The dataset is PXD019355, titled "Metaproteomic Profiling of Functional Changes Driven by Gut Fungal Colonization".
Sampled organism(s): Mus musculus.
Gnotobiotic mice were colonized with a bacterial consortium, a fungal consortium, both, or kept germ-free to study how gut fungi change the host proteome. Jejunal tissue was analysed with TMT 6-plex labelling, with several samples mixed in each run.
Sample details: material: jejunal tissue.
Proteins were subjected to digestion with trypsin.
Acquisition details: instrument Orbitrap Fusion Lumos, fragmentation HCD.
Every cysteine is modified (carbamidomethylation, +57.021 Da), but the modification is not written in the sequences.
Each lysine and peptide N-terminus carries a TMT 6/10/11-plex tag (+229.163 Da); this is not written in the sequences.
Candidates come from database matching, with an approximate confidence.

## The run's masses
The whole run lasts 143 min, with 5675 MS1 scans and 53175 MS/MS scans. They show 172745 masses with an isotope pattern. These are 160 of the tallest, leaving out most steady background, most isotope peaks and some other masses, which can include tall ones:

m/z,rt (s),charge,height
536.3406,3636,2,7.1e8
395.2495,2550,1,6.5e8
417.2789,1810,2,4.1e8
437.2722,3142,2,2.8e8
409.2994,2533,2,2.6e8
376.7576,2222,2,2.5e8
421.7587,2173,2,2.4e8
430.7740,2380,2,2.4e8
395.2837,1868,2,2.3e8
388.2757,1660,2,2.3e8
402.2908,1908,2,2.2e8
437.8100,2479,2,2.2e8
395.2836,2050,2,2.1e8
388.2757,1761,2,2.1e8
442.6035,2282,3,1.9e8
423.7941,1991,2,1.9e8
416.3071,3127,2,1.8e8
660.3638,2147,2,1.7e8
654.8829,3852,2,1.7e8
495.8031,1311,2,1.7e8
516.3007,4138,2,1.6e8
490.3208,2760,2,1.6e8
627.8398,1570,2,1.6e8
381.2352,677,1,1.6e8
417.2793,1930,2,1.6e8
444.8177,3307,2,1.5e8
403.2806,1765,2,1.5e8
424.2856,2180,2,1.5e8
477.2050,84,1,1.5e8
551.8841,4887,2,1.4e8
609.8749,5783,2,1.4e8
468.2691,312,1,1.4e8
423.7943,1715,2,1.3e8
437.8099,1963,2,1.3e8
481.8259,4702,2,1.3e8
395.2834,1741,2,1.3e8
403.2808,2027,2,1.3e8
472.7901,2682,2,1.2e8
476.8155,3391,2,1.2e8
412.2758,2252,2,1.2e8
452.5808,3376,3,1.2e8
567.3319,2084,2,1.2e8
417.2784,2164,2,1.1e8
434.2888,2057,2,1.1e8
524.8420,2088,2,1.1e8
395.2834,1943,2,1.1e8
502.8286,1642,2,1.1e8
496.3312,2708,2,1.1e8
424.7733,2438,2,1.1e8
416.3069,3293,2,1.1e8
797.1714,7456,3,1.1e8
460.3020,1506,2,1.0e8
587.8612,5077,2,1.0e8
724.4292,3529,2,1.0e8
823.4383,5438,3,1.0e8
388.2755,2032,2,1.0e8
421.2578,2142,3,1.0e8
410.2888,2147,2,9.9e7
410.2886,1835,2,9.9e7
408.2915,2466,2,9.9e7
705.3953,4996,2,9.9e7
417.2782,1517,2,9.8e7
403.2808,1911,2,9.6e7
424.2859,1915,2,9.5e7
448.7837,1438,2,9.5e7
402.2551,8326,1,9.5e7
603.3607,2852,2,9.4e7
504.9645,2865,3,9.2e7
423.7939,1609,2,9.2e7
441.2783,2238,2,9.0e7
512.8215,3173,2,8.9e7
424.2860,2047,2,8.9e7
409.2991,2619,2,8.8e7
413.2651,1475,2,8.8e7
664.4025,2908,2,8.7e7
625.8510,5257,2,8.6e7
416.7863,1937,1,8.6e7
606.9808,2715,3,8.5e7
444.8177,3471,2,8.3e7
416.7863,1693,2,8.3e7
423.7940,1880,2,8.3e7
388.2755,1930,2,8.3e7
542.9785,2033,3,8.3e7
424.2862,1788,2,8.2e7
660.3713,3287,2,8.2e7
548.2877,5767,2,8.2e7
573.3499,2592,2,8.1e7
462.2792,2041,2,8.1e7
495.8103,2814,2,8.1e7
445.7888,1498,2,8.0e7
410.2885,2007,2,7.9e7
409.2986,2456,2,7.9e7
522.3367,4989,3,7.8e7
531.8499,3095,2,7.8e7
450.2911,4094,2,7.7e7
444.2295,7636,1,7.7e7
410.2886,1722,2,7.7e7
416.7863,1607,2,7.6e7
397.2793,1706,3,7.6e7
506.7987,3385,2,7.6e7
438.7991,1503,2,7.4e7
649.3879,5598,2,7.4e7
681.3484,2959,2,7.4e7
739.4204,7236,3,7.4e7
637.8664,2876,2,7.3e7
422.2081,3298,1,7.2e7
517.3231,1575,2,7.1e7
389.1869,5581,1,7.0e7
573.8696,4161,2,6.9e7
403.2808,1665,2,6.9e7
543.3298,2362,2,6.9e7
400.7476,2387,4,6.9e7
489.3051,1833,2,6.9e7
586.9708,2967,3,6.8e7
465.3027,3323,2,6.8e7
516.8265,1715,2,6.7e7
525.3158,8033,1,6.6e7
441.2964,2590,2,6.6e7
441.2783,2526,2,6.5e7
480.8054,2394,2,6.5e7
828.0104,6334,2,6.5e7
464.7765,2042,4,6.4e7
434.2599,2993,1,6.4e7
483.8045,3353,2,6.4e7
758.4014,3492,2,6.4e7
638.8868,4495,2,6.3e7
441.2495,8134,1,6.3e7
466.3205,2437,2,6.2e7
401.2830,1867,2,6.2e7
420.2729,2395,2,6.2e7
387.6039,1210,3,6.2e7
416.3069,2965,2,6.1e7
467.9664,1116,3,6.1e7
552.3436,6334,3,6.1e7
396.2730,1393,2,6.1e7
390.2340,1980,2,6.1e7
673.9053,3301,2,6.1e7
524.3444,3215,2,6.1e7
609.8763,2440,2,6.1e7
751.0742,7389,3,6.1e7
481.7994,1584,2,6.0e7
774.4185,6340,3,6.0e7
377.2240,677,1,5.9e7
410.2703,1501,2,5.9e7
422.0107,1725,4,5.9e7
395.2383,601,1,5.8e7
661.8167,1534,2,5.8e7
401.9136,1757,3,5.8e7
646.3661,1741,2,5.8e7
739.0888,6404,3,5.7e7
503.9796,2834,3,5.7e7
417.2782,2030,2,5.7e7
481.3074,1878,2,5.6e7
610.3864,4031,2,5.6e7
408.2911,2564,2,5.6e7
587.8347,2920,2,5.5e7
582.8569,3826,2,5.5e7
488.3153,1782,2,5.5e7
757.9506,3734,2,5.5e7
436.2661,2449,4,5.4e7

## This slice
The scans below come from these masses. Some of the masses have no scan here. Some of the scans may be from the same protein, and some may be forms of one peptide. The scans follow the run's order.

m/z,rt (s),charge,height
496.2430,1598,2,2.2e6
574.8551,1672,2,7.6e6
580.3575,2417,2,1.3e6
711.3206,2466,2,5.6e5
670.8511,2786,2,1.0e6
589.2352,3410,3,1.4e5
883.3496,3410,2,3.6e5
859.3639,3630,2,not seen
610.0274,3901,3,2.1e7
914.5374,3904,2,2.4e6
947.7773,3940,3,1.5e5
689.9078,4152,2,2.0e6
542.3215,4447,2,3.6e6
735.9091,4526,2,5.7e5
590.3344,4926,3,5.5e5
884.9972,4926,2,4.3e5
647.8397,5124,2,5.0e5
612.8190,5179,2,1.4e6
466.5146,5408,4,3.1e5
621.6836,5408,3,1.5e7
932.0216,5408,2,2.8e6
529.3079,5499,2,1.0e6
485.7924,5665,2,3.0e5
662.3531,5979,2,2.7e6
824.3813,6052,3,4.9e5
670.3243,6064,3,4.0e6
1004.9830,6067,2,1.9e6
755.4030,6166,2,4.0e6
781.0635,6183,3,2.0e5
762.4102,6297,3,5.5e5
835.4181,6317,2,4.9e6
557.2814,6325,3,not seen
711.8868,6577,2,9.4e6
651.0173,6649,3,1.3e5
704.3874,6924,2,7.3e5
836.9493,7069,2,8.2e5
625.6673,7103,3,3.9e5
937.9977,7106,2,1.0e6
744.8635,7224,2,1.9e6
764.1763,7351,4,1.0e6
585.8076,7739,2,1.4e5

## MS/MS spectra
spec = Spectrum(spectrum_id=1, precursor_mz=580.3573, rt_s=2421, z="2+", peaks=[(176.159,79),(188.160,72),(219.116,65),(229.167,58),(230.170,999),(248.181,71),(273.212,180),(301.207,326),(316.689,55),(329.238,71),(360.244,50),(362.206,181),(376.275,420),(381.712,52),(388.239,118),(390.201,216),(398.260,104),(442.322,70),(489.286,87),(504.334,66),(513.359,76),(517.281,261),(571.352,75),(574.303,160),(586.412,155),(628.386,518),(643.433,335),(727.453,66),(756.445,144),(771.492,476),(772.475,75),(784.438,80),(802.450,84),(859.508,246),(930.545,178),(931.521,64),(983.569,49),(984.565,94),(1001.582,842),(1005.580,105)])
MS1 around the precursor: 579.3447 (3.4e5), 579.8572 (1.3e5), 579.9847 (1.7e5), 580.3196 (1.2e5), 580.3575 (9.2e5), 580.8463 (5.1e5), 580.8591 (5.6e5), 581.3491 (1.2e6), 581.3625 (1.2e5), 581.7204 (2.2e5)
Candidates:
#1 ASEGPLK, 0.98
From: Glyceraldehyde-3-phosphate dehydrogenase (Gapdh, P16858)
Explained peaks: 376.275 y1 +K, 586.412 y3 +PL, 643.433 y4 +G, 772.475 y5 +E, 859.508 y6 +S, 301.207 b1 +A, 388.239 b2 +S, 517.281 b3 +E, 574.303 b4 +G, 784.438 b6 +PL, 273.212 a1, 360.244 a2, 489.286 a3, 756.445 a6, 571.352 precursor-H2O++, 230.170 tag ion

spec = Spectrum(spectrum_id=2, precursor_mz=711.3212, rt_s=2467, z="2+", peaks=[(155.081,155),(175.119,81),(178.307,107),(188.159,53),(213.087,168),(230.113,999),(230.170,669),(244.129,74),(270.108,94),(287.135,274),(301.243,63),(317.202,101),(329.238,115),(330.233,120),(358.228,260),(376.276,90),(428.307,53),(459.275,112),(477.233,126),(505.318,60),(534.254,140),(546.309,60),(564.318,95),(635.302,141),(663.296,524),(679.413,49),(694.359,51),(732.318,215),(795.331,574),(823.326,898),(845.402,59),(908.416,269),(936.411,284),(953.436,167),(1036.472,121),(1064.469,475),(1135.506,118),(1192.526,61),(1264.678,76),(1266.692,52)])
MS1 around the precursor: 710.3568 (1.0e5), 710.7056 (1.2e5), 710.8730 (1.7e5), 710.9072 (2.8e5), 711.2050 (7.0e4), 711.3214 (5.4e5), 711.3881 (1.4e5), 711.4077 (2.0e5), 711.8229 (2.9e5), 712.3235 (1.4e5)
Candidates:
#1 SCGECIQAGPN, 0.99
From: Integrin beta-1 (Itgb1, P09055)
Explained peaks: 230.113 y2 +PN, 287.135 y3 +G, 317.202 b1 +S, 477.233 b2 +C, 534.254 b3 +G, 663.296 b4 +E, 823.326 b5 +C, 936.411 b6 +I, 1064.469 b7 +Q, 1135.506 b8 +A, 1192.526 b9 +G, 213.087 y2-NH3, 270.108 y3-NH3, 635.302 a4, 795.331 a5, 908.416 a6, 1036.472 a7, 155.081 int(GP), 230.170 tag ion

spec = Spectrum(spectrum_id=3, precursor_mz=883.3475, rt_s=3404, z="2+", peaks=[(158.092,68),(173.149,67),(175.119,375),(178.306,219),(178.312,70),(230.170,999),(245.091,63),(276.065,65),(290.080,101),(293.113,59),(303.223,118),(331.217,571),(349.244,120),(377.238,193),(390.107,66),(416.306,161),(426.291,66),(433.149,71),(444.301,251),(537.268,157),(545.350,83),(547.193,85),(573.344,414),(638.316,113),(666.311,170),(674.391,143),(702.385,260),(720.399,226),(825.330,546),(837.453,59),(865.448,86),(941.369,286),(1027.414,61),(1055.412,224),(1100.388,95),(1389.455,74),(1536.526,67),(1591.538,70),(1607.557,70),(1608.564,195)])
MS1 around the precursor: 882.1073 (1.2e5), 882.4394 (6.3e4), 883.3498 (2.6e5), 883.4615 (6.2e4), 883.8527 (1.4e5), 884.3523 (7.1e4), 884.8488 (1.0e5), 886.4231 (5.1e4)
Candidates:
#1 FCECDNFNCDR, 0.99
From: Integrin beta-1 (Itgb1, P09055)
Explained peaks: 175.119 y1 +R, 825.330 y6, 1100.388 y8 +CD, 1389.455 y10 +CE, 377.238 b1 +F, 537.268 b2 +C, 666.311 b3 +E, 941.369 b5 +CD, 1055.412 b6 +N, 158.092 y1-NH3, 433.149 y3-NH3, 547.193 y4-NH3, 349.244 a1, 638.316 a3, 1027.414 a6, 390.107 int(CDN), 230.170 tag ion

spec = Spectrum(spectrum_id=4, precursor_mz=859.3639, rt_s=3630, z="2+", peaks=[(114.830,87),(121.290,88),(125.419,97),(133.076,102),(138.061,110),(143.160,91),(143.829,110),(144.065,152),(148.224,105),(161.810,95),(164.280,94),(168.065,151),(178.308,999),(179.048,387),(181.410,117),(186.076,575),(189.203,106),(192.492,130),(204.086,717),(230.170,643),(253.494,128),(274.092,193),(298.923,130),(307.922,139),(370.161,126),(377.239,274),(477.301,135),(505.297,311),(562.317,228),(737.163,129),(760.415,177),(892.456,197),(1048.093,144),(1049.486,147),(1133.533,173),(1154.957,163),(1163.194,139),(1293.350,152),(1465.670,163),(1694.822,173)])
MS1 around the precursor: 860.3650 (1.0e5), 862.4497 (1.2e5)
Candidates:
#1 FQGPTCETCQTC, 0.99
From: Integrin beta-1 (Itgb1, P09055)
Explained peaks: 179.048 y1 +C, 377.239 b1 +F, 505.297 b2 +Q, 562.317 b3 +G, 760.415 b5 +PT, 1049.486 b7 +CE, 477.301 a2, 230.170 tag ion

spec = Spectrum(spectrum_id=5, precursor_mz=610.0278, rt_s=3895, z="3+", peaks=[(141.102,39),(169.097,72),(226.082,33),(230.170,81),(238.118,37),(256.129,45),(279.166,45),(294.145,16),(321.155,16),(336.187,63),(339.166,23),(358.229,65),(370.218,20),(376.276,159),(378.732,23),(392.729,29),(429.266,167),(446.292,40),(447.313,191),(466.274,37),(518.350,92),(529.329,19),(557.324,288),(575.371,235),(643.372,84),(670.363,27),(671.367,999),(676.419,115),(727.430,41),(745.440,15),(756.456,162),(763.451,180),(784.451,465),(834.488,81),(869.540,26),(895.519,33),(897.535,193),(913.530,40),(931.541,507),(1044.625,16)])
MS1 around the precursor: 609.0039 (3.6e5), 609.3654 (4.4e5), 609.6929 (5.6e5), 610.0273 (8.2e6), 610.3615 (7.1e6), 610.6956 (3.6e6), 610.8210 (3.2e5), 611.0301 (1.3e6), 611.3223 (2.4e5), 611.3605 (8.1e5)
Candidates:
#1 GAAQNIIPASTGAAK, 0.99
From: Glyceraldehyde-3-phosphate dehydrogenase (Gapdh, P16858)
Explained peaks: 376.276 y1 +K, 447.313 y2 +A, 518.350 y3 +A, 575.371 y4 +G, 676.419 y5 +T, 763.451 y6 +S, 834.488 y7 +A, 931.541 y8 +P, 466.274 y8++, 1044.625 y9 +I, 358.229 b2 +GA, 429.266 b3 +A, 557.324 b4 +Q, 671.367 b5 +N, 784.451 b6 +I, 897.535 b7 +I, 745.440 y6-H2O, 913.530 y8-H2O, 529.329 a4, 643.372 a5, 756.456 a6, 869.540 a7, 141.102 int(PA-CO), 169.097 int(PA), 238.118 int(PAS-H2O), 256.129 int(PAS), 230.170 tag ion

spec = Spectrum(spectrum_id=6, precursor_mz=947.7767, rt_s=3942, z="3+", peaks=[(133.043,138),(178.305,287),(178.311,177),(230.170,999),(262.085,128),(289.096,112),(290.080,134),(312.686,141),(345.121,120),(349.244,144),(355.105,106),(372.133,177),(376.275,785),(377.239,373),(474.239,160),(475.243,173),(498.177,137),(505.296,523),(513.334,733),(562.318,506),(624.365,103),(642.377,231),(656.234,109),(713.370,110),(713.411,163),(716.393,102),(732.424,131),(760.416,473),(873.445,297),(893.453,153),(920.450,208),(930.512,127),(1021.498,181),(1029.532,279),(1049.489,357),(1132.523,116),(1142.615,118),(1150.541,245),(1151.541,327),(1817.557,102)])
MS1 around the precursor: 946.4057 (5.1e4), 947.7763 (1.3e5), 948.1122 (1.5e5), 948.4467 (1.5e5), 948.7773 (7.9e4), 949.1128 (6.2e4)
Against scan 4, this peptide measures about 1123.60 Da heavier. Recurring here: that scan's b1, b2, b3, b5 and b7.
Candidates:
#1 FQGPTCETCQTCLGVCAEHK, 0.99
From: Integrin beta-1 (Itgb1, P09055)
Explained peaks: 376.275 y1 +K, 513.334 y2 +H, 642.377 y3 +E, 713.411 y4 +A, 873.445 y5 +C, 1029.532 y7 +GV, 1142.615 y8 +L, 377.239 b1 +F, 505.296 b2 +Q, 562.318 b3 +G, 760.416 b5 +PT, 920.450 b6 +C, 1049.489 b7 +E, 1150.541 b8 +T, 624.365 y3-H2O, 312.686 y3-H2O++, 1132.523 b8-H2O, 349.244 a1, 732.424 a5, 1021.498 a7, 262.085 int(TC), 289.096 int(CQ), 290.080 int(CE), 498.177 int(CAEH), 133.043 C(cam) immonium, 230.170 tag ion, 1151.541 b8 iso1

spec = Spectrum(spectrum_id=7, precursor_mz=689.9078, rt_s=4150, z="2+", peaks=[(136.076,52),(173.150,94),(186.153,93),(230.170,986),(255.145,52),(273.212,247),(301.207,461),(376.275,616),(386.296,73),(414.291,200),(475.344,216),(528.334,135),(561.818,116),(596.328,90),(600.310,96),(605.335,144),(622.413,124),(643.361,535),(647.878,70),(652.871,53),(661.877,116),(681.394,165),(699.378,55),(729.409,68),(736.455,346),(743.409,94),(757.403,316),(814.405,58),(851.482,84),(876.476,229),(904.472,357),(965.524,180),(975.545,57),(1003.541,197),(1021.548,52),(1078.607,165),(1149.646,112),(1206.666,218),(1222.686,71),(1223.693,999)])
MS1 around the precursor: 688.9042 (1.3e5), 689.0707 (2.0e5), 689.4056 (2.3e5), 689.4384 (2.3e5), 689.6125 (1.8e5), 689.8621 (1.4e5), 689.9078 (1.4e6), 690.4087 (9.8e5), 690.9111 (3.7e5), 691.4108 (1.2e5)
Candidates:
#1 ALNDNFVK, 0.99
From: Glyceraldehyde-3-phosphate dehydrogenase (Gapdh, P16858) (or a close relative)
Explained peaks: 376.275 y1 +K, 475.344 y2 +V, 622.413 y3 +F, 736.455 y4 +N, 851.482 y5 +D, 965.524 y6 +N, 1078.607 y7 +L, 301.207 b1 +A, 414.291 b2 +L, 528.334 b3 +N, 643.361 b4 +D, 757.403 b5 +N, 904.472 b6 +F, 1003.541 b7 +V, 273.212 a1, 386.296 a2, 729.409 a5, 876.476 a6, 975.545 a7, 681.394 precursor-NH3++, 230.170 tag ion

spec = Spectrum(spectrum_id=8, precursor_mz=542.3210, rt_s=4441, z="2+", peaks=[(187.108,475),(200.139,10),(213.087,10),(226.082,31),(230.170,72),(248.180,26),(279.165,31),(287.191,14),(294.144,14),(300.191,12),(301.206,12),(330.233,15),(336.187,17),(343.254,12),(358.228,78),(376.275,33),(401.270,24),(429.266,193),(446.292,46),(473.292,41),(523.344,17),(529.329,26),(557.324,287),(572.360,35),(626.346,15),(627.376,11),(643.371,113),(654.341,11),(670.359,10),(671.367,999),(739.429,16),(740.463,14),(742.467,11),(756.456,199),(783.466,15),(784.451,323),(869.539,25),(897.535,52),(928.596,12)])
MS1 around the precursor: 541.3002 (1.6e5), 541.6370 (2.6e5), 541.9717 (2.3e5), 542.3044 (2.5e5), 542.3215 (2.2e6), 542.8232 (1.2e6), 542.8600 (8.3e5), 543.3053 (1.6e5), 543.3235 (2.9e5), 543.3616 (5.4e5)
Compared with scan 5, this peptide measures about 744.43 Da lighter. Recurring here: that scan's b2, b3, b4, b5, b6 and b7. Moved by the same mass: scan 5's y8 to 187.108 (y2 here), y9 to 300.191 (y3 here).
Candidates:
#1 GAAQNIIPA, 0.99
From: Glyceraldehyde-3-phosphate dehydrogenase (Gapdh, P16858)
Explained peaks: 187.108 y2 +PA, 300.191 y3 +I, 287.191 b1 +G, 358.228 b2 +A, 429.266 b3 +A, 557.324 b4 +Q, 671.367 b5 +N, 784.451 b6 +I, 897.535 b7 +I, 654.341 b5-NH3, 330.233 a2, 401.270 a3, 529.329 a4, 643.371 a5, 756.456 a6, 869.539 a7, 230.170 tag ion

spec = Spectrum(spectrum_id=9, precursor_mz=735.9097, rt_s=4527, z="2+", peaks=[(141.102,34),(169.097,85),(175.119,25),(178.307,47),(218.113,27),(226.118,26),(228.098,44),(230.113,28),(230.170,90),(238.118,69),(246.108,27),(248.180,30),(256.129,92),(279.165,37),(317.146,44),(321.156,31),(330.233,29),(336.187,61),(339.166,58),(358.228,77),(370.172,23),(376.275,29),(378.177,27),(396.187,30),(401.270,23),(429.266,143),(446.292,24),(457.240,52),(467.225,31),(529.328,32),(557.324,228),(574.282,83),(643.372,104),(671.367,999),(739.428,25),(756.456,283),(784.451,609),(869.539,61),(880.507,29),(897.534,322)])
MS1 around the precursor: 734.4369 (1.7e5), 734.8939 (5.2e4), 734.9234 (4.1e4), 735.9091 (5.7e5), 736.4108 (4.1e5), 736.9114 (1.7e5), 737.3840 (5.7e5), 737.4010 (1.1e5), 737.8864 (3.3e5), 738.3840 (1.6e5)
Relative to scan 5, the neutral mass is about 357.26 Da lighter. The peaks in common include scan 5's b2, b3, b4, b5, b6 and b7. Shifted by that mass: scan 5's y4 to 218.113 (y3 here), y8 to 574.282 (y7 here).
Candidates:
#1 GAAQNIIPASTGAA, 0.99
From: Glyceraldehyde-3-phosphate dehydrogenase (Gapdh, P16858)
Explained peaks: 218.113 y3 +GAA, 574.282 y7, 358.228 b2 +GA, 429.266 b3 +A, 557.324 b4 +Q, 671.367 b5 +N, 784.451 b6 +I, 897.534 b7 +I, 880.507 b7-NH3, 330.233 a2, 401.270 a3, 529.328 a4, 643.372 a5, 756.456 a6, 869.539 a7, 141.102 int(PA-CO), 169.097 int(PA), 228.098 int(STG-H2O), 230.113 int(TGA), 238.118 int(PAS-H2O), 246.108 int(STG), 256.129 int(PAS), 317.146 int(ASTG), 230.170 tag ion

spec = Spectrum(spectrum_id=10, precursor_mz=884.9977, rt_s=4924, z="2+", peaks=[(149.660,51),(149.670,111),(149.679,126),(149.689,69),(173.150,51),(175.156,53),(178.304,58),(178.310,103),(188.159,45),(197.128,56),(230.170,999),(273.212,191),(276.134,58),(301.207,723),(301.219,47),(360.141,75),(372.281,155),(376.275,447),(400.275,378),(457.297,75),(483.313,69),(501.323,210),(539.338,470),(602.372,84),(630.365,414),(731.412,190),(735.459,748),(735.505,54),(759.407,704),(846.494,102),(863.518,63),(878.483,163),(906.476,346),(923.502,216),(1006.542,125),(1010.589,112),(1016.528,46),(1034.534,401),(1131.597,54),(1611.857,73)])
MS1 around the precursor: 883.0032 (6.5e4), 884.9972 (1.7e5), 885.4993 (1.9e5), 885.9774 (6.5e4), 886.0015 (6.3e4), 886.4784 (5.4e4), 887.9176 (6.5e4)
Candidates:
#1 AVTEEFQPVYK, 0.99
From: Integrin beta-1 (Itgb1, P09055)
Explained peaks: 376.275 y1 +K, 539.338 y2 +Y, 735.459 y4 +PV, 863.518 y5 +Q, 1010.589 y6 +F, 301.207 b1 +A, 400.275 b2 +V, 501.323 b3 +T, 630.365 b4 +E, 759.407 b5 +E, 906.476 b6 +F, 1034.534 b7 +Q, 1131.597 b8 +P, 846.494 y5-NH3, 483.313 b3-H2O, 1016.528 b7-H2O, 273.212 a1, 372.281 a2, 602.372 a4, 731.412 a5, 878.483 a6, 1006.542 a7, 197.128 int(PV), 276.134 int(FQ), 360.141 int(TEE), 230.170 tag ion

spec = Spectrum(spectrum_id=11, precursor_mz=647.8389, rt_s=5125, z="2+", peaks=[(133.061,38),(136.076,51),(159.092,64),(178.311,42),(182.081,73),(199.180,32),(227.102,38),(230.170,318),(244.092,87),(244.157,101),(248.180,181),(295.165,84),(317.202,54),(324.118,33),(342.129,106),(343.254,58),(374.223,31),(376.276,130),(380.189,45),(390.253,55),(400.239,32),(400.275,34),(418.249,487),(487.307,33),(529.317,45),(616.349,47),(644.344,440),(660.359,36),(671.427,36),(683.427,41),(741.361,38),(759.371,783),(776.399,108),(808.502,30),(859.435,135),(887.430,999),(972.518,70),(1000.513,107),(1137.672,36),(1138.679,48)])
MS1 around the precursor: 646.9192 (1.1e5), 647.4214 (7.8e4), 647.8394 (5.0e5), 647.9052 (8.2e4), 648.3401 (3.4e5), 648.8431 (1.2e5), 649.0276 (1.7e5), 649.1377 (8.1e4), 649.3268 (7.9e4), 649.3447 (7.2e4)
Candidates: unassigned

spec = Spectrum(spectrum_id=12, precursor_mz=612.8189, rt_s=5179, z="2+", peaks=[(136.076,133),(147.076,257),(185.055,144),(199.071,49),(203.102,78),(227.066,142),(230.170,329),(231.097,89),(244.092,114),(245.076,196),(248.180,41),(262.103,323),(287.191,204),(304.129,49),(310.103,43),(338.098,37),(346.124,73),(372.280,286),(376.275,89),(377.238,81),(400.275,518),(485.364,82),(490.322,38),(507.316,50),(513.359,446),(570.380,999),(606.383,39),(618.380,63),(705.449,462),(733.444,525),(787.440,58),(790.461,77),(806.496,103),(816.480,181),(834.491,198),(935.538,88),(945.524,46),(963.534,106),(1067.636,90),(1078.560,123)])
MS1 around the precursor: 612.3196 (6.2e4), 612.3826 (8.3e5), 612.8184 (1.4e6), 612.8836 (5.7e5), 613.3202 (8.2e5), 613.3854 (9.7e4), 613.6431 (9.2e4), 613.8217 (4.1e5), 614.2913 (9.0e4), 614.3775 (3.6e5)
Candidates:
#1 GILGYTEDQ, 0.99
From: Glyceraldehyde-3-phosphate dehydrogenase (Gapdh, P16858)
Explained peaks: 147.076 y1 +Q, 262.103 y2 +D, 287.191 b1 +G, 400.275 b2 +I, 513.359 b3 +L, 570.380 b4 +G, 733.444 b5 +Y, 834.491 b6 +T, 963.534 b7 +E, 1078.560 b8 +D, 244.092 y2-H2O, 245.076 y2-NH3, 816.480 b6-H2O, 945.524 b7-H2O, 372.280 a2, 485.364 a3, 705.449 a5, 806.496 a6, 935.538 a7, 203.102 int(TE-CO), 231.097 int(TE), 346.124 int(TED), 136.076 Y immonium, 230.170 tag ion

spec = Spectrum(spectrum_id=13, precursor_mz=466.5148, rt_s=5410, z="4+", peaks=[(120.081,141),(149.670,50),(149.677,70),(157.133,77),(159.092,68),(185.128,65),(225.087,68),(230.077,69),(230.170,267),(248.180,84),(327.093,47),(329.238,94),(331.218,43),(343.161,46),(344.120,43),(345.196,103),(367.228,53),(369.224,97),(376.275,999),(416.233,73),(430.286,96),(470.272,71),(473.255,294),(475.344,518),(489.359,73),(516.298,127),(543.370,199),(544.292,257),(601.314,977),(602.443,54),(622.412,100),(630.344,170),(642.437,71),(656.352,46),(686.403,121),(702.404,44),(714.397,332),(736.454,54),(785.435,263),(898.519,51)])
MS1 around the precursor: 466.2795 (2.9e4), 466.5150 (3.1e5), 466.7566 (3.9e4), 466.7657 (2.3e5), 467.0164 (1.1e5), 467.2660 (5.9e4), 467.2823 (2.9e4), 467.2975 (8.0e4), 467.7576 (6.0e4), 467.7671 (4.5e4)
Relative to scan 7, this peptide measures about 484.23 Da heavier. Shared peaks include scan 7's y1, y2, y3 and y4. Moved by the same mass: scan 7's b1 to 785.435 (b7 here), b2 to 898.519 (b8 here).
Candidates:
#1 DAGAGIALNDNFVK, 0.99
From: Glyceraldehyde-3-phosphate dehydrogenase (Gapdh, P16858)
Explained peaks: 376.275 y1 +K, 475.344 y2 +V, 622.412 y3 +F, 736.454 y4 +N, 345.196 b1 +D, 416.233 b2 +A, 473.255 b3 +G, 544.292 b4 +A, 601.314 b5 +G, 714.397 b6 +I, 785.435 b7 +A, 898.519 b8 +L, 516.298 a4, 686.403 a6, 157.133 int(IA-CO), 185.128 int(IA), 230.077 int(ND), 343.161 int(LND), 344.120 int(NDN), 120.081 F immonium, 230.170 tag ion

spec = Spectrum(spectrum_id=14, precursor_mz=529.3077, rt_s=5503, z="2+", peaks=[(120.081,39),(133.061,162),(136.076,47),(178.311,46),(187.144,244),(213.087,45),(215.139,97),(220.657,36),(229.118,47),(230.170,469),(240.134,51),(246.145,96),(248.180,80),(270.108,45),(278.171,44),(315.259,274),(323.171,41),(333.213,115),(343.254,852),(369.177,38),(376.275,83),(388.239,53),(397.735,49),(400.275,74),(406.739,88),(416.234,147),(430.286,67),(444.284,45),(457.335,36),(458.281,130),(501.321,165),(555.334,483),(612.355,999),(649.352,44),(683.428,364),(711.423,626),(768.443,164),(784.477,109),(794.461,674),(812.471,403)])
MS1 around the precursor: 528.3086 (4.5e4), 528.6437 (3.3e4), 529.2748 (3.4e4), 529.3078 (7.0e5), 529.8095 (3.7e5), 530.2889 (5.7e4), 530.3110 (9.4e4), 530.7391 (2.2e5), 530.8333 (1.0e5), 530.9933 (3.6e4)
Candidates:
#1 LPDGVTIN, 0.99
From: Integrin beta-1 (Itgb1, P09055)
Explained peaks: 133.061 y1 +N, 246.145 y2 +I, 343.254 b1 +L, 555.334 b3 +PD, 612.355 b4 +G, 711.423 b5 +V, 812.471 b6 +T, 229.118 y2-NH3, 794.461 b6-H2O, 315.259 a1, 683.428 a5, 784.477 a6, 187.144 int(TI-CO), 213.087 int(PD), 215.139 int(TI), 270.108 int(PDG), 369.177 int(PDGV), 230.170 tag ion

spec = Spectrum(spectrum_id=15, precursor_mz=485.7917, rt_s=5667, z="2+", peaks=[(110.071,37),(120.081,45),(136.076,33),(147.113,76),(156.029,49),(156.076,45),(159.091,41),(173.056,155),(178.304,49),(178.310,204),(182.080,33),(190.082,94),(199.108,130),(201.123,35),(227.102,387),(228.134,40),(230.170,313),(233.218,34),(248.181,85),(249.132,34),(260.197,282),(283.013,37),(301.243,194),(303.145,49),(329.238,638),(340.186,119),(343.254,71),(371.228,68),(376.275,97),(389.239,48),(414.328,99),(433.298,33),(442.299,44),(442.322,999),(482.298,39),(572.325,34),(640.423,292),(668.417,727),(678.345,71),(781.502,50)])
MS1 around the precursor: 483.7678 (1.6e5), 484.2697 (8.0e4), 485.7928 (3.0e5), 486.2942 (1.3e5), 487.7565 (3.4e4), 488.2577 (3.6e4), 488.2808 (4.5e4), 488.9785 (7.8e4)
Candidates:
#1 VIPELNG, 0.85
#2 other, 0.15
From: Glyceraldehyde-3-phosphate dehydrogenase (Gapdh, P16858)
Explained peaks: 190.082 y2 +NG, 329.238 b1 +V, 442.322 b2 +I, 668.417 b4 +PE, 781.502 b5 +L, 173.056 y2-NH3, 301.243 a1, 414.328 a2, 640.423 a4, 199.108 int(PE-CO), 227.102 int(PE), 228.134 int(LN), 340.186 int(IPE), 230.170 tag ion

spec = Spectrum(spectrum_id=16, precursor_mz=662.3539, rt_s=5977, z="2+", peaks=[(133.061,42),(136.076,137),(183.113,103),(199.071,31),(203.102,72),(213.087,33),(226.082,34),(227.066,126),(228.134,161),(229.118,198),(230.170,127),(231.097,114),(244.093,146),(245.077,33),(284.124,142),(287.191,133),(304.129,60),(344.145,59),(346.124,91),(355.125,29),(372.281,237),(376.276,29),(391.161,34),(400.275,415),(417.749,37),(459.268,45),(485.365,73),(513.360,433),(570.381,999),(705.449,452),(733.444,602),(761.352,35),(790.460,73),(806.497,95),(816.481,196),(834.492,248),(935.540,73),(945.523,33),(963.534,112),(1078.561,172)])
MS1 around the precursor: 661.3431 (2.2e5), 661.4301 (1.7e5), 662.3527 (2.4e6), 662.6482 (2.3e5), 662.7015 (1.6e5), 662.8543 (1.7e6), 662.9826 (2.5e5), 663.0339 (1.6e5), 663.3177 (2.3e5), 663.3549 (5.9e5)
Relative to scan 12, this peptide measures about 99.07 Da heavier. Shared peaks include that scan's b1, b2, b3, b4, b5, b6, b7 and b8.
Candidates:
#1 GILGYTEDQV, 0.99
From: Glyceraldehyde-3-phosphate dehydrogenase (Gapdh, P16858)
Explained peaks: 287.191 b1 +G, 400.275 b2 +I, 513.360 b3 +L, 570.381 b4 +G, 733.444 b5 +Y, 834.492 b6 +T, 963.534 b7 +E, 1078.561 b8 +D, 228.134 y2-H2O, 229.118 y2-NH3, 344.145 y3-NH3, 816.481 b6-H2O, 945.523 b7-H2O, 372.281 a2, 485.365 a3, 705.449 a5, 806.497 a6, 935.540 a7, 203.102 int(TE-CO), 213.087 int(TE-H2O), 227.066 int(ED-H2O), 231.097 int(TE), 244.093 int(DQ), 245.077 int(ED), 346.124 int(TED), 136.076 Y immonium, 230.170 tag ion

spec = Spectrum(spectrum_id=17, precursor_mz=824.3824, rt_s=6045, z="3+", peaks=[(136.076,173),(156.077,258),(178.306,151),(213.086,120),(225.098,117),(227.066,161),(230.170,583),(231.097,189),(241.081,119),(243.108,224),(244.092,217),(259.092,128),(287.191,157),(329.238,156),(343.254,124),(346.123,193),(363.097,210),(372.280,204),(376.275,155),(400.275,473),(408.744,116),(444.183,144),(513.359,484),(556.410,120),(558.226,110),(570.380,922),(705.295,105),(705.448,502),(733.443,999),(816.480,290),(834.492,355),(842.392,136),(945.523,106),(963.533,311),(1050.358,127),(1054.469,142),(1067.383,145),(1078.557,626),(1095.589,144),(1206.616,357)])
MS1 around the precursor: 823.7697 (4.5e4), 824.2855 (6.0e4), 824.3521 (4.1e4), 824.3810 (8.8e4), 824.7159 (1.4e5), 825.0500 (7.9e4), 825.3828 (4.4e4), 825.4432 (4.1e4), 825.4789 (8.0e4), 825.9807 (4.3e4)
Relative to scan 16, the neutral mass is about 1147.43 Da heavier. Shared peaks include that scan's b1, b2, b3, b4, b5, b6, b7 and b8.
Candidates:
#1 GILGYTEDQVVSCDFNSNSH, 0.99
From: Glyceraldehyde-3-phosphate dehydrogenase (Gapdh, P16858)
Explained peaks: 156.077 y1 +H, 243.108 y2 +S, 444.183 y4 +SN, 558.226 y5 +N, 705.295 y6 +F, 1067.383 y9 +SCD, 287.191 b1 +G, 400.275 b2 +I, 513.359 b3 +L, 570.380 b4 +G, 733.443 b5 +Y, 834.492 b6 +T, 963.533 b7 +E, 1078.557 b8 +D, 1206.616 b9 +Q, 225.098 y2-H2O, 1050.358 y9-NH3, 816.480 b6-H2O, 945.523 b7-H2O, 372.280 a2, 705.448 a5, 213.086 int(TE-H2O), 231.097 int(TE), 244.092 int(DQ), 346.123 int(TED), 363.097 int(SCD), 136.076 Y immonium, 230.170 tag ion

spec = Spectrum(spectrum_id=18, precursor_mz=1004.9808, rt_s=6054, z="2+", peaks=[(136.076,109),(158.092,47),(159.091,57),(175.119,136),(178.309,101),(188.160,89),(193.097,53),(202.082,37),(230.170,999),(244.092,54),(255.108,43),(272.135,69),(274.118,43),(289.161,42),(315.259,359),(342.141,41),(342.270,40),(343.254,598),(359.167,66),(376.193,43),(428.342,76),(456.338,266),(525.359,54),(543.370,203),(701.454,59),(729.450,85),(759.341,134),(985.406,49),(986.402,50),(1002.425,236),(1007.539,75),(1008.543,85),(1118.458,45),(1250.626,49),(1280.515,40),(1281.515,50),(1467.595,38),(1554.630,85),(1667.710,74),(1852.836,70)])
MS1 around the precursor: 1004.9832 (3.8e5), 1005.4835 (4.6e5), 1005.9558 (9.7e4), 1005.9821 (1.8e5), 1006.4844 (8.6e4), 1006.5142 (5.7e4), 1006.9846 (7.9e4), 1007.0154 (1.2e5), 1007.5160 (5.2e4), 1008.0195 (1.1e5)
Candidates:
#1 LISWYDNEYGYSNR, 0.99
From: Glyceraldehyde-3-phosphate dehydrogenase (Gapdh, P16858)
Explained peaks: 175.119 y1 +R, 289.161 y2 +N, 376.193 y3 +S, 759.341 y6 +YGY, 1002.425 y8 +NE, 1280.515 y10 +YD, 343.254 b1 +L, 456.338 b2 +I, 543.370 b3 +S, 729.450 b4 +W, 1007.539 b6 +YD, 1250.626 b8 +NE, 158.092 y1-NH3, 272.135 y2-NH3, 359.167 y3-NH3, 985.406 y8-NH3, 525.359 b3-H2O, 315.259 a1, 428.342 a2, 701.454 a4, 202.082 int(SN), 244.092 int(NE), 274.118 int(SW), 136.076 Y immonium, 159.091 W immonium, 230.170 tag ion, 986.402 y8-NH3 iso1, 1008.543 b6 iso1, 1281.515 y10 iso1

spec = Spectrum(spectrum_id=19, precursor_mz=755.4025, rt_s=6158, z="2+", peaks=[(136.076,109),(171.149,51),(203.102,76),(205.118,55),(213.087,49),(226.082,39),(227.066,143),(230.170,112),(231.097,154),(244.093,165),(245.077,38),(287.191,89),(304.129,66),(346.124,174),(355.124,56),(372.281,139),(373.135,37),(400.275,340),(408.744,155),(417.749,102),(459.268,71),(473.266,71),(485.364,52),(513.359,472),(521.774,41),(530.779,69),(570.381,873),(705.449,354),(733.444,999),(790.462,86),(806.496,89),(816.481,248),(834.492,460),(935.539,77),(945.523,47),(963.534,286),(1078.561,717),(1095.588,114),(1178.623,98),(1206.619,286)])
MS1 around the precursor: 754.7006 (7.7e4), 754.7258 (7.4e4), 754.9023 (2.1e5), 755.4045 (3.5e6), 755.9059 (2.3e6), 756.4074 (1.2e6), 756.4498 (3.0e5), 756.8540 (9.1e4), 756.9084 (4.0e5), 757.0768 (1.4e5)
Compared with scan 16, the neutral mass is about 186.10 Da heavier. Shared peaks include scan 16's b1, b2, b3, b4, b5, b6, b7 and b8.
Candidates:
#1 GILGYTEDQVVS, 0.99
From: Glyceraldehyde-3-phosphate dehydrogenase (Gapdh, P16858)
Explained peaks: 205.118 y2 +VS, 287.191 b1 +G, 400.275 b2 +I, 513.359 b3 +L, 570.381 b4 +G, 733.444 b5 +Y, 834.492 b6 +T, 963.534 b7 +E, 1078.561 b8 +D, 1206.619 b9 +Q, 816.481 b6-H2O, 945.523 b7-H2O, 372.281 a2, 485.364 a3, 705.449 a5, 806.496 a6, 935.539 a7, 1178.623 a9, 203.102 int(TE-CO), 213.087 int(TE-H2O), 227.066 int(ED-H2O), 231.097 int(TE), 244.093 int(DQ), 245.077 int(ED), 346.124 int(TED), 355.124 int(EDQ-H2O), 373.135 int(EDQ), 136.076 Y immonium, 230.170 tag ion

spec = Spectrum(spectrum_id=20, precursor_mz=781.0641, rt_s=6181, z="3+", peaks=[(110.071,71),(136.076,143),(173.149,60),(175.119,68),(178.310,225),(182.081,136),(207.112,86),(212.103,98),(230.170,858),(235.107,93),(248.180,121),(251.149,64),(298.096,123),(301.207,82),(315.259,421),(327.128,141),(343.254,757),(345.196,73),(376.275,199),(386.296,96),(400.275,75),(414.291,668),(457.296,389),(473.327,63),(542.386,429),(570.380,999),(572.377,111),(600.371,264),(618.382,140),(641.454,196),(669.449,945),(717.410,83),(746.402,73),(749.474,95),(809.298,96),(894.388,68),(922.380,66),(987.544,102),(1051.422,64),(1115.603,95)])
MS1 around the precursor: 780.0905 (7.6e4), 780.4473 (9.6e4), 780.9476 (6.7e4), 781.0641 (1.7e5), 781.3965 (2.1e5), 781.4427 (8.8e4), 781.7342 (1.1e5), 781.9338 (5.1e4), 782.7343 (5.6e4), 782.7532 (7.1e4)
Candidates:
#1 LGGIVLPNDGQCHLENNVY, 0.85
#2 other, 0.15
From: Integrin beta-1 (Itgb1, P09055)
Explained peaks: 182.081 y1 +Y, 343.254 b1 +L, 400.275 b2 +G, 457.296 b3 +G, 570.380 b4 +I, 669.449 b5 +V, 315.259 a1, 542.386 a4, 641.454 a5, 212.103 int(PN), 251.149 int(HL), 298.096 int(CH), 327.128 int(PND), 110.071 H immonium, 136.076 Y immonium, 230.170 tag ion

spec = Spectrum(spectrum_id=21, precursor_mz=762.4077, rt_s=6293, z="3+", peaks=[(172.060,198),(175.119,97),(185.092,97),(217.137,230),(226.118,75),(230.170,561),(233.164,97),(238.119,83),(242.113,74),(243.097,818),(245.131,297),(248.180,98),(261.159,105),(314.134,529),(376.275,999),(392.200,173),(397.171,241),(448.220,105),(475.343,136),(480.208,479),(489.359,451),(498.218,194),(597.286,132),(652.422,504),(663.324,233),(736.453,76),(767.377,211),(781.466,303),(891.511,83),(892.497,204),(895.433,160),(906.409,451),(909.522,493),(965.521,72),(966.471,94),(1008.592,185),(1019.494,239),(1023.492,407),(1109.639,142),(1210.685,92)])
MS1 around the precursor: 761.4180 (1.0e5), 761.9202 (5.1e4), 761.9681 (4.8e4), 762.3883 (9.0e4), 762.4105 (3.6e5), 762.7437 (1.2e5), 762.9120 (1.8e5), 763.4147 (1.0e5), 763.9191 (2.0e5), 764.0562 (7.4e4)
Relative to scan 13, this peptide measures about 422.17 Da heavier. Shared peaks include scan 13's y1, y2 and y4. Moved by the same mass: that scan's b1 to 767.377 (b5 here), b3 to 895.433 (b7 here), b4 to 966.471 (b8 here), b5 to 1023.492 (b9 here).
Candidates:
#1 SSTFDAGAGIALNDNFVK, 0.90
From: Glyceraldehyde-3-phosphate dehydrogenase (Gapdh, P16858)
Explained peaks: 376.275 y1 +K, 475.343 y2 +V, 736.453 y4 +NF, 965.521 y6 +ND, 767.377 b5, 895.433 b7 +AG, 966.471 b8 +A, 1023.492 b9 +G, 230.170 tag ion

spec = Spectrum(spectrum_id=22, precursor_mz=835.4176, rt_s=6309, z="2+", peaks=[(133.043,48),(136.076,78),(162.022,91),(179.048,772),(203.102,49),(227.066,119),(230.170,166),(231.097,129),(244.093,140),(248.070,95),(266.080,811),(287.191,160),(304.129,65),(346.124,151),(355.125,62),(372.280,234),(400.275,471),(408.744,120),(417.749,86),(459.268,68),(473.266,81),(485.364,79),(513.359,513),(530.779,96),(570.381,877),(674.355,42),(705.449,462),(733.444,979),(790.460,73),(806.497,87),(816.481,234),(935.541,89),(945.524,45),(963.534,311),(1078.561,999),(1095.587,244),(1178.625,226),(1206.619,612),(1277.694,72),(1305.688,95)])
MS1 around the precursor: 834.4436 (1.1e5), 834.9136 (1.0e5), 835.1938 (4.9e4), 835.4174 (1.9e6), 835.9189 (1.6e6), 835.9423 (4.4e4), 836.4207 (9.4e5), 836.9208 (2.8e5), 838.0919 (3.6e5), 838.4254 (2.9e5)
Against scan 19, the neutral mass is about 160.03 Da heavier. Recurring here: that scan's b1, b2, b3, b4, b5, b7, b8 and b9.
Candidates:
#1 GILGYTEDQVVSC, 0.99
From: Glyceraldehyde-3-phosphate dehydrogenase (Gapdh, P16858)
Explained peaks: 179.048 y1 +C, 266.080 y2 +S, 287.191 b1 +G, 400.275 b2 +I, 513.359 b3 +L, 570.381 b4 +G, 733.444 b5 +Y, 963.534 b7 +TE, 1078.561 b8 +D, 1206.619 b9 +Q, 1305.688 b10 +V, 248.070 y2-H2O, 816.481 b6-H2O, 945.524 b7-H2O, 372.280 a2, 485.364 a3, 705.449 a5, 935.541 a7, 1178.625 a9, 1277.694 a10, 203.102 int(TE-CO), 231.097 int(TE), 244.093 int(DQ), 346.124 int(TED), 133.043 C(cam) immonium, 136.076 Y immonium, 230.170 tag ion

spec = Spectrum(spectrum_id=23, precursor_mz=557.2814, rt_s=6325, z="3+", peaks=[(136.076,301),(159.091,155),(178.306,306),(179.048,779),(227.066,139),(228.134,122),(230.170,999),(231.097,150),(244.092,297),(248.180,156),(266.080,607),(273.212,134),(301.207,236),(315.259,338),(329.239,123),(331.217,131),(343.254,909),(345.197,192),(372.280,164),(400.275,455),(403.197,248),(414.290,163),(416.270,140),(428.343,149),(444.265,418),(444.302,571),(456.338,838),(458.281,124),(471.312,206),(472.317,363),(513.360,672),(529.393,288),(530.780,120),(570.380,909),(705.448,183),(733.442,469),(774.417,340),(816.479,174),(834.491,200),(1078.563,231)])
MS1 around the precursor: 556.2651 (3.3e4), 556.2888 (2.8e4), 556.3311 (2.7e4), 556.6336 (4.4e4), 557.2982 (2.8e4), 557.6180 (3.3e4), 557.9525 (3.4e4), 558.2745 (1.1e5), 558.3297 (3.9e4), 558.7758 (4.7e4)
Same neutral mass as scan 22, in a different charge state and at about the same time. Recurring here: that scan's b2, b3, b4, b5, b8, y1 and y2.
Candidates:
#1 GILGYTEDQVVSC, 0.98
From: Glyceraldehyde-3-phosphate dehydrogenase (Gapdh, P16858)
Explained peaks: 179.048 y1 +C, 266.080 y2 +S, 400.275 b2 +GI, 513.360 b3 +L, 570.380 b4 +G, 733.442 b5 +Y, 834.491 b6 +T, 1078.563 b8 +ED, 816.479 b6-H2O, 372.280 a2, 705.448 a5, 136.076 Y immonium, 230.170 tag ion

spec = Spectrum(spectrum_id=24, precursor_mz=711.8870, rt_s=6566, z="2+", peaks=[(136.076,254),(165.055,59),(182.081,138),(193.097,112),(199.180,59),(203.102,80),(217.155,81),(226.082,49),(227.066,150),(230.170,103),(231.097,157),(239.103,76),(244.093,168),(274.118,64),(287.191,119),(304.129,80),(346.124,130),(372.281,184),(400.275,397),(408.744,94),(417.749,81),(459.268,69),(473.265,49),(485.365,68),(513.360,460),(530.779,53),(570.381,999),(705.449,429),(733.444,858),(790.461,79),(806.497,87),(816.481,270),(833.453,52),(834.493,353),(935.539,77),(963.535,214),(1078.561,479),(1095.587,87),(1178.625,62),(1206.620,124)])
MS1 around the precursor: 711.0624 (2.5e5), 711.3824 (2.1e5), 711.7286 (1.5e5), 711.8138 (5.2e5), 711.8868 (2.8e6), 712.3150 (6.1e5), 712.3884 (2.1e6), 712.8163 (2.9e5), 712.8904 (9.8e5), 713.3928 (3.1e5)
Relative to scan 19, the neutral mass is about 87.03 Da lighter. The peaks in common include that scan's b2, b3, b4, b5, b6, b7, b8 and b9.
Candidates:
#1 GILGYTEDQVV, 0.99
From: Glyceraldehyde-3-phosphate dehydrogenase (Gapdh, P16858)
Explained peaks: 217.155 y2 +VV, 287.191 b1 +G, 400.275 b2 +I, 513.360 b3 +L, 570.381 b4 +G, 733.444 b5 +Y, 834.493 b6 +T, 963.535 b7 +E, 1078.561 b8 +D, 1206.620 b9 +Q, 816.481 b6-H2O, 372.281 a2, 485.365 a3, 705.449 a5, 806.497 a6, 935.539 a7, 1178.625 a9, 203.102 int(TE-CO), 231.097 int(TE), 244.093 int(DQ), 346.124 int(TED), 136.076 Y immonium, 230.170 tag ion

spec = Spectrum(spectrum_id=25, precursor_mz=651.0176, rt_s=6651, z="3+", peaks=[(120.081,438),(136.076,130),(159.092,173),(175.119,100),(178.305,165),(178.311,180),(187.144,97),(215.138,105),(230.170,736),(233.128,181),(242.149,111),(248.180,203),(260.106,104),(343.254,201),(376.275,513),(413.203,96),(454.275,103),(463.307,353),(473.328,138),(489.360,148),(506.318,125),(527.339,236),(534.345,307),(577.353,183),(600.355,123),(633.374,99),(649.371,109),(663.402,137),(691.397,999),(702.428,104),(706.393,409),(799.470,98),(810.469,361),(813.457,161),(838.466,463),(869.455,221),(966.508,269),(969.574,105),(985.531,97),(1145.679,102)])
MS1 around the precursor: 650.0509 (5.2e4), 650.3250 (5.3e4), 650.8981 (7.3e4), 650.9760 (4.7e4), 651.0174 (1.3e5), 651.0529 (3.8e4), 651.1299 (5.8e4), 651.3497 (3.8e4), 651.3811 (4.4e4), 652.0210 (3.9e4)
Candidates:
#1 IYANFFPYGDASK, 0.99
From: Hippocalcin-like protein 1 (Hpcal1, P62748) (or a close relative)
Explained peaks: 376.275 y1 +K, 463.307 y2 +S, 534.345 y3 +A, 649.371 y4 +D, 706.393 y5 +G, 869.455 y6 +Y, 966.508 y7 +P, 343.254 b1 +I, 506.318 b2 +Y, 577.353 b3 +A, 691.397 b4 +N, 838.466 b5 +F, 985.531 b6 +F, 663.402 a4, 810.469 a5, 120.081 F immonium, 136.076 Y immonium, 230.170 tag ion

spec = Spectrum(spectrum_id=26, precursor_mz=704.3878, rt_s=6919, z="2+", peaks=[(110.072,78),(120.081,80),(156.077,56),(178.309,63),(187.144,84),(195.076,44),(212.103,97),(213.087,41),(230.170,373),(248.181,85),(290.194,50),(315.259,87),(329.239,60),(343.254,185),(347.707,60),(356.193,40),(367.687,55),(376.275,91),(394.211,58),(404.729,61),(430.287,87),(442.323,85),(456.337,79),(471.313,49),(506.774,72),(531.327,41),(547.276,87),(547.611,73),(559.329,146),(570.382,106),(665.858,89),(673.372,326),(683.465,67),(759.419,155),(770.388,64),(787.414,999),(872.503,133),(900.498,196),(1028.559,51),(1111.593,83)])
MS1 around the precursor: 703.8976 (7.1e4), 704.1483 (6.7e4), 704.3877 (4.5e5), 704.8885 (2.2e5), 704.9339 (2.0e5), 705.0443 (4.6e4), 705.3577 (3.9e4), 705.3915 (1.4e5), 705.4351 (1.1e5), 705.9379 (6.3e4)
Candidates:
#1 LSENNIQTIF, 0.99
From: Integrin beta-1 (Itgb1, P09055)
Explained peaks: 343.254 b1 +L, 430.287 b2 +S, 559.329 b3 +E, 673.372 b4 +N, 787.414 b5 +N, 900.498 b6 +I, 1028.559 b7 +Q, 770.388 b5-NH3, 1111.593 b8-H2O, 315.259 a1, 759.419 a5, 872.503 a6, 356.193 int(NIQ), 120.081 F immonium, 230.170 tag ion

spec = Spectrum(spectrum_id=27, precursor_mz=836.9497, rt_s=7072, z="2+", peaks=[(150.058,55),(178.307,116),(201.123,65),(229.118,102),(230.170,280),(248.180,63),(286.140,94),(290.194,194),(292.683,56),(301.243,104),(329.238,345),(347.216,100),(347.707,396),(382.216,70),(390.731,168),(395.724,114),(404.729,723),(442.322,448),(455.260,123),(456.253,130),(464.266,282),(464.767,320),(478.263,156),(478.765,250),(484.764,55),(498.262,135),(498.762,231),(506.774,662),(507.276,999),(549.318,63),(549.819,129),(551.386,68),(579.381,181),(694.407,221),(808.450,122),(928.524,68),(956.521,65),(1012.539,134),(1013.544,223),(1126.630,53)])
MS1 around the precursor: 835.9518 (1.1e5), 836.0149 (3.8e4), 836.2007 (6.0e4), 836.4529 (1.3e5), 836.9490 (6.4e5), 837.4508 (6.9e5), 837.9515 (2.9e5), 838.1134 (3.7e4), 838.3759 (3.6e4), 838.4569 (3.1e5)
Candidates:
#1 VIHDNFGIVEGLM, 0.99
From: Glyceraldehyde-3-phosphate dehydrogenase (Gapdh, P16858)
Explained peaks: 150.058 y1 +M, 329.238 b1 +V, 442.322 b2 +I, 579.381 b3 +H, 694.407 b4 +D, 808.450 b5 +N, 478.263 b6++ +F, 1012.539 b7 +G, 506.774 b7++, 498.262 b7-NH3++, 301.243 a1, 551.386 a3, 286.140 int(VEG), 230.170 tag ion

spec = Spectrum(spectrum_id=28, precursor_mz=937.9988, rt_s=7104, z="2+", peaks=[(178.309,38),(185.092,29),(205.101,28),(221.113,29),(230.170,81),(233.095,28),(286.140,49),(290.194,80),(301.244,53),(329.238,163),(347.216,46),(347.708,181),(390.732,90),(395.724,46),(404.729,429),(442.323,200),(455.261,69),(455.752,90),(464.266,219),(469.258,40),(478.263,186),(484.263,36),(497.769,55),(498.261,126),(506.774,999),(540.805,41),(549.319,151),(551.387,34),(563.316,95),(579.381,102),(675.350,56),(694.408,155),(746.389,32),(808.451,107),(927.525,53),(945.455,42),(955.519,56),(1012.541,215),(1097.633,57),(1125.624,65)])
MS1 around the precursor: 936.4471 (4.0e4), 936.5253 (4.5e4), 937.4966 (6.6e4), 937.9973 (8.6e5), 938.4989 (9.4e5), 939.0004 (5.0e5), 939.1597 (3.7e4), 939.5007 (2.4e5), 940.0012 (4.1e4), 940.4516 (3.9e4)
Relative to scan 27, the neutral mass is about 202.10 Da heavier. The peaks in common include that scan's b1, b2, b3, b4, b5, b7 and b7++.
Candidates:
#1 VIHDNFGIVEGLMTT, 0.99
From: Glyceraldehyde-3-phosphate dehydrogenase (Gapdh, P16858)
Explained peaks: 221.113 y2 +TT, 329.238 b1 +V, 442.323 b2 +I, 579.381 b3 +H, 694.408 b4 +D, 808.451 b5 +N, 955.519 b6 +F, 1012.541 b7 +G, 506.774 b7++, 1125.624 b8 +I, 563.316 b8++, 497.769 b7-H2O++, 498.261 b7-NH3++, 301.244 a1, 551.387 a3, 927.525 a6, 1097.633 a8, 205.101 int(MT-CO), 233.095 int(MT), 286.140 int(VEG), 230.170 tag ion

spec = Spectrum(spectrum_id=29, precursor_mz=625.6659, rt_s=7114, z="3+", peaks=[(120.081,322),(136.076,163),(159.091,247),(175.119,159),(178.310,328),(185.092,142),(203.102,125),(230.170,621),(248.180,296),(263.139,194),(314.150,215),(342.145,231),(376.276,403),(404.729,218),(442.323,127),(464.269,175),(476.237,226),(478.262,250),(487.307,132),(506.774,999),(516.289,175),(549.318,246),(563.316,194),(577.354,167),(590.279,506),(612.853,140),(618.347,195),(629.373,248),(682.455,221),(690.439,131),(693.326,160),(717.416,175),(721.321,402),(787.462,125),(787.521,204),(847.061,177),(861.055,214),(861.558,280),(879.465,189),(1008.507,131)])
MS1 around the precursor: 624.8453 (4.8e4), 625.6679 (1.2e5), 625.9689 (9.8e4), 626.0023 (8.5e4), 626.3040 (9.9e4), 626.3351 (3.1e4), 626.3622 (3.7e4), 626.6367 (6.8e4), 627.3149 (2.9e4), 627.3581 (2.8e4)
Same neutral mass as scan 28, in a different charge state and at about the same time. Recurring here: scan 28's b2, b7++ and b8++.
Candidates:
#1 VIHDNFGIVEGLMTT, 0.65
#2 other, 0.35
From: Glyceraldehyde-3-phosphate dehydrogenase (Gapdh, P16858), if the peptide is right
Explained peaks: 442.323 b2 +VI, 404.729 b5++ +HDN, 478.262 b6++ +F, 506.774 b7++ +G, 563.316 b8++ +I, 612.853 b9++ +V, 203.102 y2-H2O, 120.081 F immonium, 230.170 tag ion

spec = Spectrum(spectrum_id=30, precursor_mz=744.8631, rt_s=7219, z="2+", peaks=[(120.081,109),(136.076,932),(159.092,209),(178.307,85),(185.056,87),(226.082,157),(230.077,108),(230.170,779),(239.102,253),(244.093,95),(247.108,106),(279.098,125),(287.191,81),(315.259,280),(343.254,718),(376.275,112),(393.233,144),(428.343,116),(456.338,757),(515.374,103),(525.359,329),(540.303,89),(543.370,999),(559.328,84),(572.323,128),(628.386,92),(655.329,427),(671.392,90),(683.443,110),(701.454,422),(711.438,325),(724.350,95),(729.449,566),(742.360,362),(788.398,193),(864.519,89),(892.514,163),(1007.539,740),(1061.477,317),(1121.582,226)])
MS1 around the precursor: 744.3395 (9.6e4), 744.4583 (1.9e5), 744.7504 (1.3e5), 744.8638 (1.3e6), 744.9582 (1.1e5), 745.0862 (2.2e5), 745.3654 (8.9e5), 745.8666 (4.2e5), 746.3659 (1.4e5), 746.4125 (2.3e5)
Compared with scan 18, this peptide measures about 520.24 Da lighter. Recurring here: that scan's b1, b2, b3, b4 and b6. Moved by the same mass: that scan's y6 to 239.102 (y2 here).
Candidates:
#1 LISWYDNEYG, 0.99
From: Glyceraldehyde-3-phosphate dehydrogenase (Gapdh, P16858)
Explained peaks: 239.102 y2 +YG, 343.254 b1 +L, 456.338 b2 +I, 543.370 b3 +S, 729.449 b4 +W, 892.514 b5 +Y, 1007.539 b6 +D, 1121.582 b7 +N, 525.359 b3-H2O, 711.438 b4-H2O, 315.259 a1, 428.343 a2, 515.374 a3, 701.454 a4, 864.519 a5, 226.082 int(NE-H2O), 230.077 int(DN), 244.093 int(NE), 279.098 int(YD), 136.076 Y immonium, 159.092 W immonium, 230.170 tag ion

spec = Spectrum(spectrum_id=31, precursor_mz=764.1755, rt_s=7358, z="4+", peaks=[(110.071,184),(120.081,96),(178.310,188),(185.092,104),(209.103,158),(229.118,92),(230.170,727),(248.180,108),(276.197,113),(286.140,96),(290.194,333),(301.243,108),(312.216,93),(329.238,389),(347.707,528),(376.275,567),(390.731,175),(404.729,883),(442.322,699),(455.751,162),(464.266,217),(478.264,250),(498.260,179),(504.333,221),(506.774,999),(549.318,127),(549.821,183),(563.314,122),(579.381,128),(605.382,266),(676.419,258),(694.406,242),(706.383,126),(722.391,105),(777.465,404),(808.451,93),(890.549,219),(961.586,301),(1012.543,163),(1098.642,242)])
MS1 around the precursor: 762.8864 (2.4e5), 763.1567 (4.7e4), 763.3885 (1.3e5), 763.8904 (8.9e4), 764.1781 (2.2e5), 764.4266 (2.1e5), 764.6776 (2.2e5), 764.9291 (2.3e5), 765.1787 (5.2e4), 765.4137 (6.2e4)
Against scan 28, this peptide measures about 1178.69 Da heavier. The peaks in common include scan 28's b1, b2, b3, b4, b5, b7, b7++ and b8++.
Candidates:
#1 VIHDNFGIVEGLMTTVHAITATQK, 0.99
From: Glyceraldehyde-3-phosphate dehydrogenase (Gapdh, P16858)
Explained peaks: 376.275 y1 +K, 504.333 y2 +Q, 605.382 y3 +T, 676.419 y4 +A, 777.465 y5 +T, 890.549 y6 +I, 961.586 y7 +A, 1098.642 y8 +H, 549.821 y8++, 329.238 b1 +V, 442.322 b2 +I, 579.381 b3 +H, 290.194 b3++, 694.406 b4 +D, 347.707 b4++, 808.451 b5 +N, 404.729 b5++, 478.264 b6++ +F, 1012.543 b7 +G, 506.774 b7++, 563.314 b8++ +I, 498.260 b7-NH3++, 301.243 a1, 209.103 int(HA), 229.118 int(VE), 286.140 int(VEG), 110.071 H immonium, 120.081 F immonium, 230.170 tag ion

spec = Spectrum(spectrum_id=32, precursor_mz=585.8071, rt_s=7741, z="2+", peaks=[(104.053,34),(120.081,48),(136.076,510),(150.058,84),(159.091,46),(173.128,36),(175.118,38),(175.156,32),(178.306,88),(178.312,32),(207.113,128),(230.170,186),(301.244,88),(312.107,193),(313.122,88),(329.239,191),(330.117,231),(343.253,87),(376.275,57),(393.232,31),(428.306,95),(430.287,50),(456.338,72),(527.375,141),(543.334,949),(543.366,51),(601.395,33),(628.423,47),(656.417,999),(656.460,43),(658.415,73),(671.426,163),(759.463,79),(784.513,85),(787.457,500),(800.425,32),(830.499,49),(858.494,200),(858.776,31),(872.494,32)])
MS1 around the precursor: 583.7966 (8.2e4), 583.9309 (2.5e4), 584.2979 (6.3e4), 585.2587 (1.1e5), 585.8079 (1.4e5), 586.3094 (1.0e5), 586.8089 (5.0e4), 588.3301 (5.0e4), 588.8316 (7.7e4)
Candidates:
#1 VVDLMAYM, 0.99
From: Glyceraldehyde-3-phosphate dehydrogenase (Gapdh, P16858)
Explained peaks: 150.058 y1 +M, 313.122 y2 +Y, 329.239 b1 +V, 428.306 b2 +V, 543.334 b3 +D, 656.417 b4 +L, 787.457 b5 +M, 858.494 b6 +A, 301.244 a1, 628.423 a4, 759.463 a5, 830.499 a6, 104.053 M immonium, 136.076 Y immonium, 230.170 tag ion

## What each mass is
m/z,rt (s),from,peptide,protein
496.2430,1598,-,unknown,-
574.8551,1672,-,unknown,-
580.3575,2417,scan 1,ASEGPLK,Gapdh
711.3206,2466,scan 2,SCGECIQAGPN,Itgb1
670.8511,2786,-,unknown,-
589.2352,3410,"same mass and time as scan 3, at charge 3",FCECDNFNCDR,Itgb1
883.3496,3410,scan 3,FCECDNFNCDR,Itgb1
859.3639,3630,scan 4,FQGPTCETCQTC,Itgb1
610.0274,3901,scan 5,GAAQNIIPASTGAAK,Gapdh
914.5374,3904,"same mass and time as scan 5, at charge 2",GAAQNIIPASTGAAK,Gapdh
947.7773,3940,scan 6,FQGPTCETCQTCLGVCAEHK,Itgb1
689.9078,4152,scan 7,ALNDNFVK,Gapdh (or a close relative)
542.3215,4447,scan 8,GAAQNIIPA,Gapdh
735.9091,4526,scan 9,GAAQNIIPASTGAA,Gapdh
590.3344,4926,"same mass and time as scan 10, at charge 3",AVTEEFQPVYK,Itgb1
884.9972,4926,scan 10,AVTEEFQPVYK,Itgb1
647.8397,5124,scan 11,unknown,-
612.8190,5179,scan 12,GILGYTEDQ,Gapdh
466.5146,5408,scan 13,DAGAGIALNDNFVK,Gapdh
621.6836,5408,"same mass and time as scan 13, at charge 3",DAGAGIALNDNFVK,Gapdh
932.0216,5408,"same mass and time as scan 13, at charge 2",DAGAGIALNDNFVK,Gapdh
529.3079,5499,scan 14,LPDGVTIN,Itgb1
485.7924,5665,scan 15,VIPELNG,Gapdh
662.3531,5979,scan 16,GILGYTEDQV,Gapdh
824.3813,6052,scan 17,GILGYTEDQVVSCDFNSNSH,Gapdh
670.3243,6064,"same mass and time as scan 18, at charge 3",LISWYDNEYGYSNR,Gapdh
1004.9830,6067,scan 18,LISWYDNEYGYSNR,Gapdh
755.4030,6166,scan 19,GILGYTEDQVVS,Gapdh
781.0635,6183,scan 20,LGGIVLPNDGQCHLENNVY,Itgb1
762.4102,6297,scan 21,SSTFDAGAGIALNDNFVK,Gapdh
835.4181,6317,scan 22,GILGYTEDQVVSC,Gapdh
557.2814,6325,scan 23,GILGYTEDQVVSC,Gapdh
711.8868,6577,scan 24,GILGYTEDQVV,Gapdh
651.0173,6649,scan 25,IYANFFPYGDASK,Hpcal1 (or a close relative)
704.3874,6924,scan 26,LSENNIQTIF,Itgb1
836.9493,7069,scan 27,VIHDNFGIVEGLM,Gapdh
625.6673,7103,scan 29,VIHDNFGIVEGLMTT (uncertain),"Gapdh, if the peptide is right"
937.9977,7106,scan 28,VIHDNFGIVEGLMTT,Gapdh
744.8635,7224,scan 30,LISWYDNEYG,Gapdh
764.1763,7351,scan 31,VIHDNFGIVEGLMTTVHAITATQK,Gapdh
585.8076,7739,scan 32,VVDLMAYM,Gapdh

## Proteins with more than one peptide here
- Scans 1, 5, 7, 8, 9, 12, 13, 15, 16, 17, 18, 19, 21, 22, 23, 24, 27, 28, 30, 31 and 32: 20 peptides of Glyceraldehyde-3-phosphate dehydrogenase (Gapdh, P16858). These scans cover residues 161-184, 199-213, 218-224 and 263-329 of its 333 residues. 1 of the peptides could also come from a close relative. Scan 29 may belong here too.
- Scans 2, 3, 4, 6, 10, 14, 20 and 26: 8 peptides of Integrin beta-1 (Itgb1, P09055). These scans cover residues 34-44, 290-308, 326-346, 389-396, 552-562 and 625-644 of its 798 residues.